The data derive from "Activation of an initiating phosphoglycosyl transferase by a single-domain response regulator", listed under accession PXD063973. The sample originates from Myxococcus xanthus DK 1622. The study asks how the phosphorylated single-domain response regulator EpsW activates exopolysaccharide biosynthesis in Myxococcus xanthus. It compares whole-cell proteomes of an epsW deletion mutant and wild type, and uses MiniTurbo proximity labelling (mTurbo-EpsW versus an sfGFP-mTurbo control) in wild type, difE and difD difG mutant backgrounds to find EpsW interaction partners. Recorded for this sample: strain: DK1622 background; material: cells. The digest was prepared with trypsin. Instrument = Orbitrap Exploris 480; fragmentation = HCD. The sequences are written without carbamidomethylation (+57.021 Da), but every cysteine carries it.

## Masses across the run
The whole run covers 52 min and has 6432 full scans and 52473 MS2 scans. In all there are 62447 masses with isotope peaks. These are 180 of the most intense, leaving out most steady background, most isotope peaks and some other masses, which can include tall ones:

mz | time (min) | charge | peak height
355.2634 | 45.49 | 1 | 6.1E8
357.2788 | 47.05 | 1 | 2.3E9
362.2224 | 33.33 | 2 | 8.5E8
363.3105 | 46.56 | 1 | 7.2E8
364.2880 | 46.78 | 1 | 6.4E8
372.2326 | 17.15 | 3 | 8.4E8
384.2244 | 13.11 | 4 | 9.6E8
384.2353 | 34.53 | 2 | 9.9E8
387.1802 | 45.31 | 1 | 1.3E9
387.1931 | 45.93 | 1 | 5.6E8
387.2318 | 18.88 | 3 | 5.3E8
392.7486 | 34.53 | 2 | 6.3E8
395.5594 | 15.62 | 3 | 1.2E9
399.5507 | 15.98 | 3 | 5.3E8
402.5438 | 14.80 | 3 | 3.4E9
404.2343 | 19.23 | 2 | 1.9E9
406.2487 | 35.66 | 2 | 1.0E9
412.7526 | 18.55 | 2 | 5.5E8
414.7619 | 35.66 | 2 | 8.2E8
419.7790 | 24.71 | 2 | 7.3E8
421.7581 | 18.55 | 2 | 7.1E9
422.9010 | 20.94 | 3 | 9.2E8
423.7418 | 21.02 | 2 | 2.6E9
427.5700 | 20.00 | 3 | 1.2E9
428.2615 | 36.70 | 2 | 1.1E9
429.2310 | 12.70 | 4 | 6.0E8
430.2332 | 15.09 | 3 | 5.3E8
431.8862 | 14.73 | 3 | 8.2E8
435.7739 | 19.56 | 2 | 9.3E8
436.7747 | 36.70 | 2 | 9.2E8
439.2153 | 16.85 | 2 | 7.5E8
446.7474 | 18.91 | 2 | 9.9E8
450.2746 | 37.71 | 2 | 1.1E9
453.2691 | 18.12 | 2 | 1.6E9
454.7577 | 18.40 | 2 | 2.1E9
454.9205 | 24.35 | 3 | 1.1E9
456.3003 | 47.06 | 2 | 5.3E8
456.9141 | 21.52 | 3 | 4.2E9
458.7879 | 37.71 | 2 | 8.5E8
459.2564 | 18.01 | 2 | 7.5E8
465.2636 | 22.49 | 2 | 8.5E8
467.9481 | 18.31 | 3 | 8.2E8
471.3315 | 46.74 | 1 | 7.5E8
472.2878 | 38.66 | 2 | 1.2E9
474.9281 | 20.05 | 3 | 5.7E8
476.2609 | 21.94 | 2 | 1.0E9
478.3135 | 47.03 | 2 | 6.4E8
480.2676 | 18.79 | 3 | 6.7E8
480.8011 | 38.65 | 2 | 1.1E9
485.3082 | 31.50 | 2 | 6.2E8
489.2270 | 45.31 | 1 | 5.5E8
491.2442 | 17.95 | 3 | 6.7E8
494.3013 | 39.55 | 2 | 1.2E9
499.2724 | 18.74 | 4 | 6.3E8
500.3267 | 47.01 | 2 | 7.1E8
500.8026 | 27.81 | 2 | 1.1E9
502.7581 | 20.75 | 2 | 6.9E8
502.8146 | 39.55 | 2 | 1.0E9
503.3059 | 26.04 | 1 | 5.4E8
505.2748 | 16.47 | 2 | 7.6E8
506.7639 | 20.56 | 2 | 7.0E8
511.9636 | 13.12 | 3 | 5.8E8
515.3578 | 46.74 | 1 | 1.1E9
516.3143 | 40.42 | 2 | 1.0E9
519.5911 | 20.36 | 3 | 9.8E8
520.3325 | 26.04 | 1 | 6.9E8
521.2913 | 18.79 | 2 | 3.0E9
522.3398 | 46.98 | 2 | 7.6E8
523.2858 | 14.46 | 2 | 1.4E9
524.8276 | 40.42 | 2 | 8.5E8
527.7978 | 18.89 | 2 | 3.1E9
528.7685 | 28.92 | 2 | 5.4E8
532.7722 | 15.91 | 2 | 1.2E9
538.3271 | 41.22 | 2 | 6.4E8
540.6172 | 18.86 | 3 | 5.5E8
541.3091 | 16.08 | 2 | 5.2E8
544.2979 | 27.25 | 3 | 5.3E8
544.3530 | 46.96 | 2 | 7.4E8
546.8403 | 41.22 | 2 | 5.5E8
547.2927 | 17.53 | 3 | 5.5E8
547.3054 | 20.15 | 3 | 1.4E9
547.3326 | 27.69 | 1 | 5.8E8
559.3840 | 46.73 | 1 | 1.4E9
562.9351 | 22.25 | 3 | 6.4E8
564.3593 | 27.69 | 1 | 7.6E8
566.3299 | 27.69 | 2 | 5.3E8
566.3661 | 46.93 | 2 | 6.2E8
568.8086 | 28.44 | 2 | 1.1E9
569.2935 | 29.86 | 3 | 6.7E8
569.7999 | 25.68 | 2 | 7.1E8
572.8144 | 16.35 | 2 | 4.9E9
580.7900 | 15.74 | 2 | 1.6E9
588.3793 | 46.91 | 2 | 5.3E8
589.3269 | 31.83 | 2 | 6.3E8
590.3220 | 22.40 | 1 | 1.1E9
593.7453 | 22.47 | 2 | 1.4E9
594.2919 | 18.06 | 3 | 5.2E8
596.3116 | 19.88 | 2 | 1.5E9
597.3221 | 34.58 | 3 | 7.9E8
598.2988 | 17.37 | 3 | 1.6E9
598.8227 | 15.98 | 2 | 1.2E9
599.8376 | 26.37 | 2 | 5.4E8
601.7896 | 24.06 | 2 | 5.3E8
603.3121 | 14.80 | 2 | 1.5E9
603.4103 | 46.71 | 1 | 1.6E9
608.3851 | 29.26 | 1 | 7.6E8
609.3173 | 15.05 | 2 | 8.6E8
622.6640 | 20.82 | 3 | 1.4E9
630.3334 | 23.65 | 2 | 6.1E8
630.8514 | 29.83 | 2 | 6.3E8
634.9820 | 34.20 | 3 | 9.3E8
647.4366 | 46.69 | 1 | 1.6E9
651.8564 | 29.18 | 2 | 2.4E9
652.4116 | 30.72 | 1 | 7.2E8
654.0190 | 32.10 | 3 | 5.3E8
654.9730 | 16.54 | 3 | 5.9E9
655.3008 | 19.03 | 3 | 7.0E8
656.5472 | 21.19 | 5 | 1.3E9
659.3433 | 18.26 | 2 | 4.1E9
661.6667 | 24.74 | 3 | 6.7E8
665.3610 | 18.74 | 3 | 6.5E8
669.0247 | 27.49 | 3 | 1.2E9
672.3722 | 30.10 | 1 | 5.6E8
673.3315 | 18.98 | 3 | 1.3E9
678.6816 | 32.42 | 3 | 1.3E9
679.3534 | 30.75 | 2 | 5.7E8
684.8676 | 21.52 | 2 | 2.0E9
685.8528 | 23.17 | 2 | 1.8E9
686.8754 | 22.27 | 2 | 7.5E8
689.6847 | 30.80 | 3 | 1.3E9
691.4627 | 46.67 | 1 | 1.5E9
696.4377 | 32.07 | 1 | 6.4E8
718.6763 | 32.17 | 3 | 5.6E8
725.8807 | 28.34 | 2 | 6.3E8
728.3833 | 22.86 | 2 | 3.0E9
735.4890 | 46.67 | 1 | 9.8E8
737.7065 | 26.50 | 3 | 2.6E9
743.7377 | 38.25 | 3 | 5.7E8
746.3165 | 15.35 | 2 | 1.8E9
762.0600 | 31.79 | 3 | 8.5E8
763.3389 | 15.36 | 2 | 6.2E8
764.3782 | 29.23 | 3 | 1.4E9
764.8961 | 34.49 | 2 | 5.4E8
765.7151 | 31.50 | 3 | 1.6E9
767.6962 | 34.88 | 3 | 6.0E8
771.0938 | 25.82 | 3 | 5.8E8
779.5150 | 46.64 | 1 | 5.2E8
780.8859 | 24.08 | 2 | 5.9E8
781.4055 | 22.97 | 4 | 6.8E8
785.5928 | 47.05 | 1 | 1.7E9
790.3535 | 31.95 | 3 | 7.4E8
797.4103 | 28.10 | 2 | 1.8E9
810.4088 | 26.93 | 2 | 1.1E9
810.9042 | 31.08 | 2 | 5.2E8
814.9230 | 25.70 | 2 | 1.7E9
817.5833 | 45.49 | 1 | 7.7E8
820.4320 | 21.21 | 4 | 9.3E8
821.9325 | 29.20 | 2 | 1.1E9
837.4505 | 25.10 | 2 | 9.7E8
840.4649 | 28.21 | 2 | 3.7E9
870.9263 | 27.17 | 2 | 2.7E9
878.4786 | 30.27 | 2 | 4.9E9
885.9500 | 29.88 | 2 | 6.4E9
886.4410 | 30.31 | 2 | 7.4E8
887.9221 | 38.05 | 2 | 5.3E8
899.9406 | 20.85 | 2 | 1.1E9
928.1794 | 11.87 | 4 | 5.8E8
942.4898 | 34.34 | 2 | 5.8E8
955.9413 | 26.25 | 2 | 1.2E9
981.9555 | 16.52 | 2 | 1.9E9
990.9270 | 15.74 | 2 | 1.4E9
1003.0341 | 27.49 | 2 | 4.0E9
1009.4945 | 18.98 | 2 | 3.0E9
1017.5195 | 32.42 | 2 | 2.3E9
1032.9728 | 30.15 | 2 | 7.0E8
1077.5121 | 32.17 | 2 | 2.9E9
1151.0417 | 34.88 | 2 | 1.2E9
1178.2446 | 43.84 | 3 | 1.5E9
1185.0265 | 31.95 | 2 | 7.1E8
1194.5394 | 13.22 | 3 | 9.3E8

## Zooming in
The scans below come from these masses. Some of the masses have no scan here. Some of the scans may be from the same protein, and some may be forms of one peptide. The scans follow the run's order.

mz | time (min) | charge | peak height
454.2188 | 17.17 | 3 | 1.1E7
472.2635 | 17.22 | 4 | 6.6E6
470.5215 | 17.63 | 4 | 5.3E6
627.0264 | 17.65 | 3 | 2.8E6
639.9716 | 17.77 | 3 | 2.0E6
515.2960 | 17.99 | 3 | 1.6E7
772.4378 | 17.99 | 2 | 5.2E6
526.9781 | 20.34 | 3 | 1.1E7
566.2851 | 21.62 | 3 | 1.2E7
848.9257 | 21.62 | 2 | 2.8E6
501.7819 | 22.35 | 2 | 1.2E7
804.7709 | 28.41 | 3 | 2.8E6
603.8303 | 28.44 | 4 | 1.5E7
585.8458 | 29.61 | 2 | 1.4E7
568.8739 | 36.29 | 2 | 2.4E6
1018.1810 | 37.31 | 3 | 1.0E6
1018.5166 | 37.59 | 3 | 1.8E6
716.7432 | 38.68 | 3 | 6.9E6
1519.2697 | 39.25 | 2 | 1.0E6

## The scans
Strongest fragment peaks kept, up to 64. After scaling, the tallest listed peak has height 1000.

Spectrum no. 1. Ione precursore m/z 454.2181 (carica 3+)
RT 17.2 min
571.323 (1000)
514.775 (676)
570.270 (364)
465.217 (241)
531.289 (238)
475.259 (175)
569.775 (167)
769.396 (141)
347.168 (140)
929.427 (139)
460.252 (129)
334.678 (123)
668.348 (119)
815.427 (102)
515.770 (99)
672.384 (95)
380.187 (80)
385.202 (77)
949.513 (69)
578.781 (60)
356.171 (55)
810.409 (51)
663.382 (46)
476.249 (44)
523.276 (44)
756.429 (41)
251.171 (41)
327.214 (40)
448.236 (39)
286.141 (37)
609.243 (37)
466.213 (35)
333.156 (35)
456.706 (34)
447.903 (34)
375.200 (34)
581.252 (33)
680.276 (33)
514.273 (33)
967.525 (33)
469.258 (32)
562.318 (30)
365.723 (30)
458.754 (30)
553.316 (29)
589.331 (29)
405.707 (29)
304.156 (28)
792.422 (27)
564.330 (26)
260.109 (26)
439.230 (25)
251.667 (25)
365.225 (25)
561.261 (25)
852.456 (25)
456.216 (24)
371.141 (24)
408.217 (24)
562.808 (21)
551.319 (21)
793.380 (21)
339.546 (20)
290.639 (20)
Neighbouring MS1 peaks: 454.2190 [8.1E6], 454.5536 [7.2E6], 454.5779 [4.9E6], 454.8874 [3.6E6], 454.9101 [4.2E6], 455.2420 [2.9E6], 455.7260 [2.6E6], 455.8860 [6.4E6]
Best hit: GFQVCTHAIGDR
Posterior probability: 99%
Fragment assignments: {"347.168": "y3", "460.252": "y4", "531.289": "y5", "668.348": "y6", "334.678": "y6++", "769.396": "y7", "385.202": "y7++", "929.427": "y8", "465.217": "y8++", "578.781": "y10++", "333.156": "b3", "456.216": "y8-H2O++", "456.706": "y8-NH3++", "569.775": "y10-H2O++", "570.270": "y10-NH3++", "286.141": "internal IGD"}
Probably co-isolated: GYLGRPELTAER/3 at m/z 454.58, with y3 375.200, y4 476.249, y5 589.331, y7 815.427

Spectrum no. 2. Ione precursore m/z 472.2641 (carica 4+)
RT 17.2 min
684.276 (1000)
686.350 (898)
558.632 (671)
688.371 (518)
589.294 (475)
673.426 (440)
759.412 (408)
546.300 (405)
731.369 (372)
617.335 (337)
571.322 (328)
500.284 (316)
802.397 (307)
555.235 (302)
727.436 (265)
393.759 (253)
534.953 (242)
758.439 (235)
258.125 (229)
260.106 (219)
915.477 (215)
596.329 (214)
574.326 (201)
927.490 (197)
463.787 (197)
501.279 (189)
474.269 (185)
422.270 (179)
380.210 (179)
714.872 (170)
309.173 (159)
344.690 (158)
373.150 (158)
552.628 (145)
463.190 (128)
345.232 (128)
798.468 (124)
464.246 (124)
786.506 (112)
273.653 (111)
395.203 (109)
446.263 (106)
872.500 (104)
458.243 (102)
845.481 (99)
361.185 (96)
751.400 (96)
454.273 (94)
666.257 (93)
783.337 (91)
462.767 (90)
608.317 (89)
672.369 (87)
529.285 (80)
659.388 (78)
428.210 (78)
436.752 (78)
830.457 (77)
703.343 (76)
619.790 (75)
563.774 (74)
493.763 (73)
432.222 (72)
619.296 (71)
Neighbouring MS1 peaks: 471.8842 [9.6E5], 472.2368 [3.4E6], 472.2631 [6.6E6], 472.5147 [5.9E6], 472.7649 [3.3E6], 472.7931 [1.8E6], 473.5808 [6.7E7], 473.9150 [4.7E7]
Best hit: VLATGTKDEVLAAAGKDAR
Posterior probability: 99%
Fragment assignments: {"361.185": "y3", "546.300": "y5", "273.653": "y5++", "617.335": "y6", "309.173": "y6++", "688.371": "y7", "344.690": "y7++", "759.412": "y8", "380.210": "y8++", "872.500": "y9", "436.752": "y9++", "608.317": "y12++", "672.369": "y13++", "751.400": "y15++", "501.279": "y15+++", "534.953": "y16+++", "558.632": "y17+++", "596.329": "y18+++", "915.477": "b9", "458.243": "b9++", "571.322": "b18+++"}

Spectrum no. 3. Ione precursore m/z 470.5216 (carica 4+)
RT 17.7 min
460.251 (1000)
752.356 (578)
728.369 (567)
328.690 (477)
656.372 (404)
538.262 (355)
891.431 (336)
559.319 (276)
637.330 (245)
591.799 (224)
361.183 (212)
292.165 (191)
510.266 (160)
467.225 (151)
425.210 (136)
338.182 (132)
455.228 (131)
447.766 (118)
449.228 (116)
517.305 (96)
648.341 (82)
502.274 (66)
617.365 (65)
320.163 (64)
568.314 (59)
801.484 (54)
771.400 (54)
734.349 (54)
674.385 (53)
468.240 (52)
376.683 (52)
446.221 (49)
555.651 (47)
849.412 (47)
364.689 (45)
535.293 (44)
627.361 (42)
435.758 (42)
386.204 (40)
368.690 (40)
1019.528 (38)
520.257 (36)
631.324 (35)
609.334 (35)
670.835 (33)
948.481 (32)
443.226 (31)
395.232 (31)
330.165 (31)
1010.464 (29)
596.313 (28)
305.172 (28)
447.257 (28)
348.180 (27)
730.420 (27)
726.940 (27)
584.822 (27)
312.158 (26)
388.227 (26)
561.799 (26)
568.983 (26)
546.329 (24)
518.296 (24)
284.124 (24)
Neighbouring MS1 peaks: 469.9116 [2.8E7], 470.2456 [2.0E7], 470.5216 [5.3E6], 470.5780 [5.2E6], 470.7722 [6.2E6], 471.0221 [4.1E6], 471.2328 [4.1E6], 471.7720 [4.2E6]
Best hit: TLDPAKPQVQALAVKDGK
Posterior probability: 90%
Fragment assignments: {"447.257": "y4", "546.329": "y5", "617.365": "y6", "801.484": "y8", "627.361": "y12++", "726.940": "y14++", "517.305": "y15+++", "555.651": "y16+++", "330.165": "b3", "559.319": "b16+++", "312.158": "b3-H2O", "609.334": "b6-NH3", "305.172": "b6-NH3++"}

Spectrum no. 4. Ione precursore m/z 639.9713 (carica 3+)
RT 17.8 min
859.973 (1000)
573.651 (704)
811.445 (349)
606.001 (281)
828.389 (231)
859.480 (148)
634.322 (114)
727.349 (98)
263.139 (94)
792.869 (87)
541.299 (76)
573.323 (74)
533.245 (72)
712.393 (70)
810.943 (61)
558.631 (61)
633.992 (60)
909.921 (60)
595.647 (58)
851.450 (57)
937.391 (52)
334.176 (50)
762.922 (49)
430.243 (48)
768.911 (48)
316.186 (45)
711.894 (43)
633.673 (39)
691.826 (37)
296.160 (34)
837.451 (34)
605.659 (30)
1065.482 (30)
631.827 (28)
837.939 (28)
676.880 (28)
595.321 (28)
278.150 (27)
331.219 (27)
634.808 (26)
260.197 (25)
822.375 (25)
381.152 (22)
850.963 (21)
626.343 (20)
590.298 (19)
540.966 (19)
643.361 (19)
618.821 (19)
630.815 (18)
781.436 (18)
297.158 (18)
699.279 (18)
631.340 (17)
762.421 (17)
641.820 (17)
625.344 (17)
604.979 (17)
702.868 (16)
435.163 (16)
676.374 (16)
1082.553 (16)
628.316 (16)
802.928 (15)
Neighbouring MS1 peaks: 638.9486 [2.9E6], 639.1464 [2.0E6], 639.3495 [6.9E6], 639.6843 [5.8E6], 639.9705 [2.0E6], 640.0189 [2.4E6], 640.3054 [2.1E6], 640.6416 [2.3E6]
Best hit: VYAMADGQTGDRETYLK
Posterior probability: 99%
Fragment assignments: {"260.197": "y2", "1082.553": "y9", "634.322": "y11++", "691.826": "y12++", "727.349": "y13++", "792.869": "y14++", "828.389": "y15++", "909.921": "y16++", "263.139": "b2", "334.176": "b3"}

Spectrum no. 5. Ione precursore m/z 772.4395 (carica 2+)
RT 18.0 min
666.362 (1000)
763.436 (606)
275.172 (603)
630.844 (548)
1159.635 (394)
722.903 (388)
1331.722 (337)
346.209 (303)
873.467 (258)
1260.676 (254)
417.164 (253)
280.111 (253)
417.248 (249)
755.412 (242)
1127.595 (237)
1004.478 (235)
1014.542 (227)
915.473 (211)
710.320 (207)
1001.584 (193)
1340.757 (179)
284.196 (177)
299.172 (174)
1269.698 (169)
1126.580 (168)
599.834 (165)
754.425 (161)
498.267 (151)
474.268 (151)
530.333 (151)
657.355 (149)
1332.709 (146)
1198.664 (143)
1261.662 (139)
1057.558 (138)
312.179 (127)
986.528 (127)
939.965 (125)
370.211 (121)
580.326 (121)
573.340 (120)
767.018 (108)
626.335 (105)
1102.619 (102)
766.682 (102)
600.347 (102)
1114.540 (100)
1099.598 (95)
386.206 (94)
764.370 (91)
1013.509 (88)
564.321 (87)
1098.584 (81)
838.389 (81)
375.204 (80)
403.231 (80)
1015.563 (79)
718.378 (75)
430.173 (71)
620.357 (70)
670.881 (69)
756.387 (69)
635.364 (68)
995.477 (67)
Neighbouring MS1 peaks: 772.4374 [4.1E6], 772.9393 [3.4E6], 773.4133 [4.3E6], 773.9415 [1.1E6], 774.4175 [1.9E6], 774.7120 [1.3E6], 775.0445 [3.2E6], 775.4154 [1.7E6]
Against scan 2, the neutral mass is about 342.16 Da lighter. Recurring here: that scan's b9. Shifted by that mass, divided by the ion's charge: that scan's y6 to 275.172 (y3 here), y7 to 346.209 (y4 here), y8 to 417.248 (y5 here), y9 to 530.333 (y6 here), y15++ to 580.326 (y12++ here).
Best hit: VLATGTKDEVLAAAGK
Posterior probability: 99%
Fragment assignments: {"275.172": "y3", "346.209": "y4", "417.248": "y5", "530.333": "y6", "873.467": "y9", "1102.619": "y11", "1159.635": "y12", "580.326": "y12++", "1260.676": "y13", "630.844": "y13++", "1331.722": "y14", "666.362": "y14++", "722.903": "y15++", "284.196": "b3", "915.473": "b9", "1014.542": "b10", "564.321": "b11++", "1198.664": "b12", "599.834": "b12++", "1269.698": "b13", "635.364": "b13++", "1340.757": "b14", "670.881": "b14++", "657.355": "y14-H2O++", "763.436": "precursor-H2O++"}

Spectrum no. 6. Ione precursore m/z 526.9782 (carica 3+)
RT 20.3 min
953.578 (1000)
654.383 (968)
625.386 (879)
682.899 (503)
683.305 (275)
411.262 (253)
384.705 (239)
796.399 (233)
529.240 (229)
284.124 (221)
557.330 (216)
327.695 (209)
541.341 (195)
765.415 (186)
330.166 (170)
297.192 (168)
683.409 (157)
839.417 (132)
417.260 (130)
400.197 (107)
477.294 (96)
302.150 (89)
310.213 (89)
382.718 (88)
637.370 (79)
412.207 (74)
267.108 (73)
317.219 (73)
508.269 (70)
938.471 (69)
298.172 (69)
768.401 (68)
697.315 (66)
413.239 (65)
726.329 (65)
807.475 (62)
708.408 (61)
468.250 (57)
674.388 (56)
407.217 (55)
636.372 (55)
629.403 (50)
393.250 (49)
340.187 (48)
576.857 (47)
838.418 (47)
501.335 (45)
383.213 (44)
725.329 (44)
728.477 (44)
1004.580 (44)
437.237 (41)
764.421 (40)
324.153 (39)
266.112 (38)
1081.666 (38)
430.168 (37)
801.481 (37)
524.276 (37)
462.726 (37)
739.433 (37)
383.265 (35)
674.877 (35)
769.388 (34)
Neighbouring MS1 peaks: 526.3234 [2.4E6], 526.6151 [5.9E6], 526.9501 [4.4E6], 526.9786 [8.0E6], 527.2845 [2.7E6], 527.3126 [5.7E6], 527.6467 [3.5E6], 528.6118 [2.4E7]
Relative to scan 3, the neutral mass is about 300.14 Da lighter. The peaks in common include scan 3's b3. Moved by the same mass, divided by the ion's charge: scan 3's y6 to 317.219 (y3 here), y8 to 501.335 (y5 here), y12++ to 477.294 (y9++ here), y14++ to 576.857 (y11++ here), y15+++ to 417.260 (y12+++ here).
Best hit: TLDPAKPQVQALAVK
Posterior probability: 99%
Fragment assignments: {"317.219": "y3", "501.335": "y5", "629.403": "y6", "953.578": "y9", "477.294": "y9++", "1081.666": "y10", "541.341": "y10++", "576.857": "y11++", "625.386": "y12++", "417.260": "y12+++", "682.899": "y13++", "330.166": "b3", "674.388": "y13-NH3++", "284.124": "internal DPA", "297.192": "internal PAK", "637.370": "internal PQVQAL"}

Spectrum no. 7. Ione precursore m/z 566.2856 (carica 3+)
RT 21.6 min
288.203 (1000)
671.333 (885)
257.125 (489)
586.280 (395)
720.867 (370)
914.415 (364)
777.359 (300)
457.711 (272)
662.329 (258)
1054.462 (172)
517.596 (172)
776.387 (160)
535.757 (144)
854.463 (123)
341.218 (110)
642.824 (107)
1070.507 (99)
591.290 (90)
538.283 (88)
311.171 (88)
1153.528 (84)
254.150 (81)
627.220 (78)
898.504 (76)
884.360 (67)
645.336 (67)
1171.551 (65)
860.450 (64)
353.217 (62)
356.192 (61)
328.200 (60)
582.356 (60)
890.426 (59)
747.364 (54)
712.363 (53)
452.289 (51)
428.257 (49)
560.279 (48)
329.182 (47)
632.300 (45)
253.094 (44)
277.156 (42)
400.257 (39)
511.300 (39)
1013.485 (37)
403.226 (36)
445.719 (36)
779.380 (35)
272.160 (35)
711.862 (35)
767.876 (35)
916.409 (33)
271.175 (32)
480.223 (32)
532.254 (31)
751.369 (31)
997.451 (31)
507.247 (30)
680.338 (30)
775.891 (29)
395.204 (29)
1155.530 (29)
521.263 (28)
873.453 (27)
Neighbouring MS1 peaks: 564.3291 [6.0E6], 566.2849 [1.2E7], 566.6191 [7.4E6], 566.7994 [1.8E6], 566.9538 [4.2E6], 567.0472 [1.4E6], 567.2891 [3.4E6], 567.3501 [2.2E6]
Best hit: GAQVGLTGVHDAGMDLR
Posterior probability: 99%
Fragment assignments: {"288.203": "y2", "403.226": "y3", "591.290": "y5", "662.329": "y6", "777.359": "y7", "914.415": "y8", "457.711": "y8++", "1013.485": "y9", "507.247": "y9++", "1070.507": "y10", "535.757": "y10++", "1171.551": "y11", "586.280": "y11++", "642.824": "y12++", "671.333": "y13++", "720.867": "y14++", "257.125": "b3", "356.192": "b4", "271.175": "y2-NH3", "711.862": "y14-H2O++", "775.891": "y15-H2O++", "776.387": "y15-NH3++", "395.204": "b5-H2O", "328.200": "a4", "560.279": "precursor-H2O+++", "253.094": "internal HD", "254.150": "internal GLT-H2O", "272.160": "internal GLT", "329.182": "internal GLTG", "712.363": "y14-H2O++ isotope"}

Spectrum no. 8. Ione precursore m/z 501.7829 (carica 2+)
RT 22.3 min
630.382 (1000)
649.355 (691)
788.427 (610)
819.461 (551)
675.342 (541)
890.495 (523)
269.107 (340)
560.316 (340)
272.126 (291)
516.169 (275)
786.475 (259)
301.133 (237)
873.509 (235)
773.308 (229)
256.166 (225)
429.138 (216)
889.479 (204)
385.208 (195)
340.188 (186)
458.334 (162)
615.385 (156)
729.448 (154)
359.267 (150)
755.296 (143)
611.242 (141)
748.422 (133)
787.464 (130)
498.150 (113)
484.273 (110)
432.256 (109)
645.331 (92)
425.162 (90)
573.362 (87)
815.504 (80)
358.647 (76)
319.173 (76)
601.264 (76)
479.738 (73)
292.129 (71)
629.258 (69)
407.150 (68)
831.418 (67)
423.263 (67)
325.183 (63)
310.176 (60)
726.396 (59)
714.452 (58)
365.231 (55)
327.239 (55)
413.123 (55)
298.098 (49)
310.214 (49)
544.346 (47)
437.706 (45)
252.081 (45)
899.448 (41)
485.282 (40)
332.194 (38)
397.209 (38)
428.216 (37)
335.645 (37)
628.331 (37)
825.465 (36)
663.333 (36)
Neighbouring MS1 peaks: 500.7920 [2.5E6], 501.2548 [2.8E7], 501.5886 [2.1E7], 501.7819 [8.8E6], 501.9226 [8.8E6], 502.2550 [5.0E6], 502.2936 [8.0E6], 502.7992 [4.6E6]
Best hit: LTLDGALGSR
Posterior probability: 99%
Fragment assignments: {"319.173": "y3", "432.256": "y4", "560.316": "y6", "675.342": "y7", "788.427": "y8", "889.479": "y9", "485.282": "y5-H2O", "310.214": "b3-H2O"}
Probably co-isolated: MHCSISGVGDVLVK/3 at m/z 501.26, with b2 269.107, y3 359.267, b3 429.138, y4 458.334, b4 516.169, y5 573.362, b5 629.258, y6 630.382, y7 729.448, b7 773.308, y8 786.475, y9 873.509

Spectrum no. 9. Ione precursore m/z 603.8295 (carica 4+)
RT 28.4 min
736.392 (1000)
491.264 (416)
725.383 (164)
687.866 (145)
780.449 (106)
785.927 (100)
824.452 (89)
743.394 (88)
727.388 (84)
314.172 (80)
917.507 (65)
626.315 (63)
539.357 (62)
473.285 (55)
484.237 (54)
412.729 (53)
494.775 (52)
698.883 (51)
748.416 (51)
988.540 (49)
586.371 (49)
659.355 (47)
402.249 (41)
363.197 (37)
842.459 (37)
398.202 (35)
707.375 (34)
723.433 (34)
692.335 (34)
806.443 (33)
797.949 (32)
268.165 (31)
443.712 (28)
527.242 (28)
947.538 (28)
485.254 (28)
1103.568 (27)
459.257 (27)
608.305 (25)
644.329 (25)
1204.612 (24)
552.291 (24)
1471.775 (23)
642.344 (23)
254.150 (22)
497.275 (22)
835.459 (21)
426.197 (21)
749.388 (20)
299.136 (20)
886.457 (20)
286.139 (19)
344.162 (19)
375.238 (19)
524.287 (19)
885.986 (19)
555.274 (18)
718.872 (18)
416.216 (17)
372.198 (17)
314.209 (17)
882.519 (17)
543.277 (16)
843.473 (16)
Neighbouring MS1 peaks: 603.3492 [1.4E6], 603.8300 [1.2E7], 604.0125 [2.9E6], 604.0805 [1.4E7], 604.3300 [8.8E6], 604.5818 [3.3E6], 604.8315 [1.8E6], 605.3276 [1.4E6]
Best hit: VVDLGSATVVPGLTDAHGHLAGLGR
Posterior probability: 99%
Fragment assignments: {"402.249": "y4", "473.285": "y5", "586.371": "y6", "723.433": "y7", "780.449": "y8", "917.507": "y9", "459.257": "y9++", "988.540": "y10", "494.775": "y10++", "1103.568": "y11", "552.291": "y11++", "1204.612": "y12", "659.355": "y13++", "687.866": "y14++", "1471.775": "y15", "736.392": "y15++", "491.264": "y15+++", "785.927": "y16++", "524.287": "y16+++", "835.459": "y17++", "885.986": "y18++", "314.172": "b3", "642.344": "b7", "743.394": "b8", "842.459": "b9", "543.277": "y11-H2O++", "727.388": "y15-H2O++", "725.383": "b8-H2O", "824.452": "b9-H2O", "254.150": "internal VPG", "268.165": "internal PGL", "286.139": "internal DLG", "484.237": "internal PGLTD", "555.274": "internal PGLTDA"}

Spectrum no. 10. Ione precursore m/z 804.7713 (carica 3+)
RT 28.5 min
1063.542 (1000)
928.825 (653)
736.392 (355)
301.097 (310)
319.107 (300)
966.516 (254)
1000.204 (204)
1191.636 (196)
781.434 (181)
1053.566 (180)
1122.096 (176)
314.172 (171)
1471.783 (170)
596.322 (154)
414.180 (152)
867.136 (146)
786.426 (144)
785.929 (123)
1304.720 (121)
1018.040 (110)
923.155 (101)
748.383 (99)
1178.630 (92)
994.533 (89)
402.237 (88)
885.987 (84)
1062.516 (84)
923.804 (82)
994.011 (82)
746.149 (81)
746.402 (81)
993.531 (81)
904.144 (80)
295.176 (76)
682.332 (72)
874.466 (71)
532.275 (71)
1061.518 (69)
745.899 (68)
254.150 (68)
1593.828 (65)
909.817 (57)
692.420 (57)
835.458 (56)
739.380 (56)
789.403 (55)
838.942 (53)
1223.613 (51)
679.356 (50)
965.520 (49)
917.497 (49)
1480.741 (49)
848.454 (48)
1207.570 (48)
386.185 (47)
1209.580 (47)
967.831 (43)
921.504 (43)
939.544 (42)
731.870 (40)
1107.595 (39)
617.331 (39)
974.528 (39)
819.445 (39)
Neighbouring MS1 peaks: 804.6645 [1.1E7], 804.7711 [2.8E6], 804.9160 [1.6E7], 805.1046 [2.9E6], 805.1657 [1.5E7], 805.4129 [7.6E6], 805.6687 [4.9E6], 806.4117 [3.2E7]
The same neutral mass as scan 9, in a different charge state and at about the same time. Recurring here: scan 9's b3, y9, y15, y15++, y16++, y17++ and y18++.
Best hit: VVDLGSATVVPGLTDAHGHLAGLGR
Posterior probability: 90%
Fragment assignments: {"917.497": "y9", "1471.783": "y15", "736.392": "y15++", "785.929": "y16++", "835.458": "y17++", "885.987": "y18++", "921.504": "y19++", "993.531": "y21++", "1107.595": "y23++", "314.172": "b3", "679.356": "y14-NH3++", "786.426": "y16++ isotope"}
Probably co-isolated: GCTIGQGSVLHASTVADGTVIKPYSVLEEAR/4 at m/z 804.67, with b3 319.107, y5 617.331, y9 1063.542, y10 1191.636, y11 1304.720

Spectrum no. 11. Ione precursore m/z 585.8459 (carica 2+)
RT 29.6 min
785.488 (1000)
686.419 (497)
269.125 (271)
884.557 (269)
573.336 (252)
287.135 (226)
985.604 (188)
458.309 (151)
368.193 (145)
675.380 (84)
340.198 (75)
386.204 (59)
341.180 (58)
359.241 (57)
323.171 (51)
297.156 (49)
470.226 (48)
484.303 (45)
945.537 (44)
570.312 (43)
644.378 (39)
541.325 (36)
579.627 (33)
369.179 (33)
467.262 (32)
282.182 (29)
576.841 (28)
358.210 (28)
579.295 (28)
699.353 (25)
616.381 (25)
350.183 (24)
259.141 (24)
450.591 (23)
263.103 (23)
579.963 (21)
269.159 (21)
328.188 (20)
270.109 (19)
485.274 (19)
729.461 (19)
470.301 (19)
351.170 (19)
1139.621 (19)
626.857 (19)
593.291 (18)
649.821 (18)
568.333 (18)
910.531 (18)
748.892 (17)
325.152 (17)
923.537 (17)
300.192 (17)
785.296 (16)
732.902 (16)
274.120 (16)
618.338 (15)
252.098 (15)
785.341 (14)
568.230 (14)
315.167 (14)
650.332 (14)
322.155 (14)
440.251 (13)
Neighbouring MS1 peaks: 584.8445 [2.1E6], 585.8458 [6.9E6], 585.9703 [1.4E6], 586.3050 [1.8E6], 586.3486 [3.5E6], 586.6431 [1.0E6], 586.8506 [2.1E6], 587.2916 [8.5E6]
Best hit: ANTVVLDVLAR
Posterior probability: 99%
Fragment assignments: {"359.241": "y3", "458.309": "y4", "573.336": "y5", "686.419": "y6", "785.488": "y7", "884.557": "y8", "985.604": "y9", "287.135": "b3", "386.204": "b4", "485.274": "b5", "484.303": "y9-H2O++", "541.325": "y10-H2O++", "269.125": "b3-H2O", "270.109": "b3-NH3", "368.193": "b4-H2O", "369.179": "b4-NH3", "467.262": "b5-H2O", "259.141": "a3", "358.210": "a4", "576.841": "precursor-H2O++", "282.182": "internal TVV-H2O", "297.156": "internal NTV-H2O", "300.192": "internal TVV", "315.167": "internal NTV", "328.188": "internal VLD"}

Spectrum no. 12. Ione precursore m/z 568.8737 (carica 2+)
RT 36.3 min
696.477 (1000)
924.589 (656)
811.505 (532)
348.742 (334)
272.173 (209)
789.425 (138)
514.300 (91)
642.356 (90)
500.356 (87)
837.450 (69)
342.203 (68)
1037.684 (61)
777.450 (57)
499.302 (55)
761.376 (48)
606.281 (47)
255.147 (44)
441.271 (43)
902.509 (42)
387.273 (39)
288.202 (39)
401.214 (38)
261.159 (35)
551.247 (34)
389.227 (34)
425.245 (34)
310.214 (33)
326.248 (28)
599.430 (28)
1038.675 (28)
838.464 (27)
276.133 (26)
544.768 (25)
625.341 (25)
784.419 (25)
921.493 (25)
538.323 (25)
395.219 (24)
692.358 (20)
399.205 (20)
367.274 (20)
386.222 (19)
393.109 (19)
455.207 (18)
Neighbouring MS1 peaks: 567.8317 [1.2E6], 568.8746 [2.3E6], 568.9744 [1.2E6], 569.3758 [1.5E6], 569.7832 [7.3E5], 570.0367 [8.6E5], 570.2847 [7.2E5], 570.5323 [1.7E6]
Best hit: VLIDPVLVLR
Posterior probability: 99%
Fragment assignments: {"288.202": "y2", "387.273": "y3", "500.356": "y4", "599.430": "y5", "696.477": "y6", "348.742": "y6++", "811.505": "y7", "924.589": "y8", "1037.684": "y9", "326.248": "b3", "441.271": "b4", "538.323": "b5", "310.214": "internal PVL", "342.203": "internal LID"}
Probably co-isolated: FIDETPVLFQLEPR/3 at m/z 568.64, with b2 261.159, y2 272.173, y3 401.214, y4 514.300, b5 606.281, y5 642.356, y6 789.425, y7 902.509

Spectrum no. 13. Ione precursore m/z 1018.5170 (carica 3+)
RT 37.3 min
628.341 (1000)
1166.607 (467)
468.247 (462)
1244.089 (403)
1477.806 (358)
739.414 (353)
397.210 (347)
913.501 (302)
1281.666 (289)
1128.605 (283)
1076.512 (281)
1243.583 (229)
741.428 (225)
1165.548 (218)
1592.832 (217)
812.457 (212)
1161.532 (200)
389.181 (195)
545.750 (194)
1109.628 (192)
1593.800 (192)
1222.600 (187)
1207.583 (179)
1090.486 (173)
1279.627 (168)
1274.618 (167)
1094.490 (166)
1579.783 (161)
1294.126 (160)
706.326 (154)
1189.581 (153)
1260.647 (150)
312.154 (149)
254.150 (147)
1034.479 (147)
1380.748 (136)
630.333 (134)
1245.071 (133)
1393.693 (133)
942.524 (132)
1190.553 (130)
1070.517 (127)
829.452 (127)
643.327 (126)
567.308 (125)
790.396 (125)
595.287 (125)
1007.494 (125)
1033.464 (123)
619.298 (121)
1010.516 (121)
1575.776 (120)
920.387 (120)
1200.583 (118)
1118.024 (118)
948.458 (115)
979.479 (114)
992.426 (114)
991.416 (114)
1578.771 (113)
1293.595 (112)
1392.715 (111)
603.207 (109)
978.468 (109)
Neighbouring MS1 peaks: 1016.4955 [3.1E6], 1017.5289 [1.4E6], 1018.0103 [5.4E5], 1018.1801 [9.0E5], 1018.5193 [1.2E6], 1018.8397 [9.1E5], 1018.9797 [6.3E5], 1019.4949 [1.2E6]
Best hit: LQPGM(+15.99)DADFVALSVDPVDGPVTALPGAEVR at M+1
Posterior probability: 75%
Lower-ranked matches: LQP(+15.99)GMDADFVALSVDPVDGPVTALPGAEVR at M+1 (confidence 15%)
Fragment assignments for the first candidate: {"628.341": "y6", "741.428": "y7", "812.457": "y8", "913.501": "y9", "1109.628": "y11", "1281.666": "y13", "1380.748": "y14", "1477.806": "y15", "739.414": "y15++", "1592.832": "y16", "991.416": "b9", "1090.486": "b10", "1161.532": "b11", "1274.618": "b12", "1575.776": "y16-NH3", "254.150": "internal GPV", "312.154": "internal VDP", "603.207": "internal PGM(+15.99)DAD", "992.426": "b9 isotope"}

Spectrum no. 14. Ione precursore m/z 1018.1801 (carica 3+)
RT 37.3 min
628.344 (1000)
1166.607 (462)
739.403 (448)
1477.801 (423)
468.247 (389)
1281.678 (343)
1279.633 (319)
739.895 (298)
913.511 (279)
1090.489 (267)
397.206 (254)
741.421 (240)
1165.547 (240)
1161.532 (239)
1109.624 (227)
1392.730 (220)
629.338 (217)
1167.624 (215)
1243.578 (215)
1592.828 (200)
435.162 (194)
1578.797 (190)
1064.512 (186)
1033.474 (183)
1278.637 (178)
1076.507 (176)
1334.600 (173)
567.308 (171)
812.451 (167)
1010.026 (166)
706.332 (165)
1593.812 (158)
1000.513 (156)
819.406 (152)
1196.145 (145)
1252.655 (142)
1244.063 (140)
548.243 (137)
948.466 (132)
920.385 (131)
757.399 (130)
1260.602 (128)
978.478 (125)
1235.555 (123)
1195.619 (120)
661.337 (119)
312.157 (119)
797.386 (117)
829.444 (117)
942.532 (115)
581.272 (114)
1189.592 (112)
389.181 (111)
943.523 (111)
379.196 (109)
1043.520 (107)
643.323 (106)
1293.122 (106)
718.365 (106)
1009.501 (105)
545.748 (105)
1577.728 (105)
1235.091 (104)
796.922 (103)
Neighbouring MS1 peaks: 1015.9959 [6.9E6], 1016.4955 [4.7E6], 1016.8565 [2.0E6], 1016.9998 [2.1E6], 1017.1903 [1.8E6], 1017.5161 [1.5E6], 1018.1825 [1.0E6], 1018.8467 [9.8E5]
Best hit: LQPGM(+15.99)DADFVALSVDPVDGPVTALPGAEVR
Posterior probability: 90%
Fragment assignments: {"628.344": "y6", "741.421": "y7", "812.451": "y8", "913.511": "y9", "1109.624": "y11", "1281.678": "y13", "1477.801": "y15", "739.403": "y15++", "1592.828": "y16", "796.922": "y16++", "1090.489": "b10", "1161.532": "b11", "379.196": "b4-NH3", "312.157": "internal VDP"}

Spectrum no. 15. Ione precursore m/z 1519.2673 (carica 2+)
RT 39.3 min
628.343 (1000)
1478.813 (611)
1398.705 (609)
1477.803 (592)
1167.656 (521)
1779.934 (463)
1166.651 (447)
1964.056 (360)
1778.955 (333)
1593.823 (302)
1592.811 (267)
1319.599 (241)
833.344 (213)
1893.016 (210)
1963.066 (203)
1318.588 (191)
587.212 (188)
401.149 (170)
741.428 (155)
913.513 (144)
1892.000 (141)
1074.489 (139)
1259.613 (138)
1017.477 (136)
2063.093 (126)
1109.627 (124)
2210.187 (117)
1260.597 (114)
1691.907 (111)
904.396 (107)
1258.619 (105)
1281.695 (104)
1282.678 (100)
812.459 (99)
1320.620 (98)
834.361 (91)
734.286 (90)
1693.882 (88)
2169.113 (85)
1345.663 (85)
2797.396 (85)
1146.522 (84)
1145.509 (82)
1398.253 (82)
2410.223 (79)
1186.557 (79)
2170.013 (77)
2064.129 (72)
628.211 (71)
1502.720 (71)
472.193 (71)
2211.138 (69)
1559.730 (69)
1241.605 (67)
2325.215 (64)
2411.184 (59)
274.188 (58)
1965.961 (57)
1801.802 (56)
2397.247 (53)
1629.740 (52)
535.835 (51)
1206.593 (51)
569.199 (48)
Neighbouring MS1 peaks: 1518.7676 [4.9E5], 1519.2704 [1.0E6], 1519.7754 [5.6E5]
Best hit: LQPGMDADFVALSVDPVDGPVTALPGAEVR at M+1
Posterior probability: 90%
Fragment assignments: {"274.188": "y2", "628.343": "y6", "741.428": "y7", "812.459": "y8", "913.513": "y9", "1109.627": "y11", "1166.651": "y12", "1281.695": "y13", "1477.803": "y15", "1592.811": "y16", "1691.907": "y17", "1778.955": "y18", "1892.000": "y19", "1963.066": "y20", "1074.489": "b10", "1145.509": "b11", "1258.619": "b12", "1345.663": "b13", "1559.730": "b15", "1241.605": "b12-NH3", "401.149": "internal PGMD", "587.212": "internal PGMDAD", "1146.522": "b11 isotope", "1167.656": "y12 isotope", "1259.613": "b12 isotope", "1478.813": "y15 isotope", "1593.823": "y16 isotope", "1893.016": "y19 isotope", "1964.056": "y20 isotope"}

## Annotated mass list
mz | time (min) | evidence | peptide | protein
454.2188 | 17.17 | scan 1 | GFQVCTHAIGDR | Lipoprotein (Q1DEJ6)
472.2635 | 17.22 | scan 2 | VLATGTKDEVLAAAGKDAR | Lipoprotein (Q1DEJ6)
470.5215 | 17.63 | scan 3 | TLDPAKPQVQALAVKDGK | Lipoprotein (Q1DEJ6)
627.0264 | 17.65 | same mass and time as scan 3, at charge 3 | TLDPAKPQVQALAVKDGK | Lipoprotein (Q1DEJ6)
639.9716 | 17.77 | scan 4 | VYAMADGQTGDRETYLK | Lipoprotein (Q1DEJ6)
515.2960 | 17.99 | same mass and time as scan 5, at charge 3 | VLATGTKDEVLAAAGK | Lipoprotein (Q1DEJ6)
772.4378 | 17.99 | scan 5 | VLATGTKDEVLAAAGK | Lipoprotein (Q1DEJ6)
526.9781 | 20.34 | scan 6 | TLDPAKPQVQALAVK | Lipoprotein (Q1DEJ6)
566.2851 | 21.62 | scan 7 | GAQVGLTGVHDAGMDLR | Lipoprotein (Q1DEJ6)
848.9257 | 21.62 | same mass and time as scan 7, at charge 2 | GAQVGLTGVHDAGMDLR | Lipoprotein (Q1DEJ6)
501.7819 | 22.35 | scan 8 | LTLDGALGSR | Lipoprotein (Q1DEJ6)
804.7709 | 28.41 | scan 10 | VVDLGSATVVPGLTDAHGHLAGLGR | Lipoprotein (Q1DEJ6)
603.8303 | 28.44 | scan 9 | VVDLGSATVVPGLTDAHGHLAGLGR | Lipoprotein (Q1DEJ6)
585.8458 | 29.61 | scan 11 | ANTVVLDVLAR | Lipoprotein (Q1DEJ6)
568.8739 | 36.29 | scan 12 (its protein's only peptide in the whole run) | VLIDPVLVLR | Metallo-beta-lactamase domain-containing protein (Q1D1Z6) (rests on one peptide)
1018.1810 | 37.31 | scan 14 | LQPGM(+15.99)DADFVALSVDPVDGPVTALPGAEVR | Lipoprotein (Q1DEJ6)
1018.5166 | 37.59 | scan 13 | LQPGM(+15.99)DADFVALSVDPVDGPVTALPGAEVR at M+1 (site uncertain) | Lipoprotein (Q1DEJ6)
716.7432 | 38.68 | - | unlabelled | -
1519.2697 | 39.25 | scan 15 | LQPGMDADFVALSVDPVDGPVTALPGAEVR at M+1 | Lipoprotein (Q1DEJ6)

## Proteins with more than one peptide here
- Scans 1, 2, 3, 4, 5, 6, 7, 8, 9, 10, 11, 13, 14 and 15: 11 peptides of Lipoprotein (MXAN_0659, Q1DEJ6). These scans cover residues 81-142, 282-298, 316-332, 348-357, 393-415 and 556-585 of its 600 residues.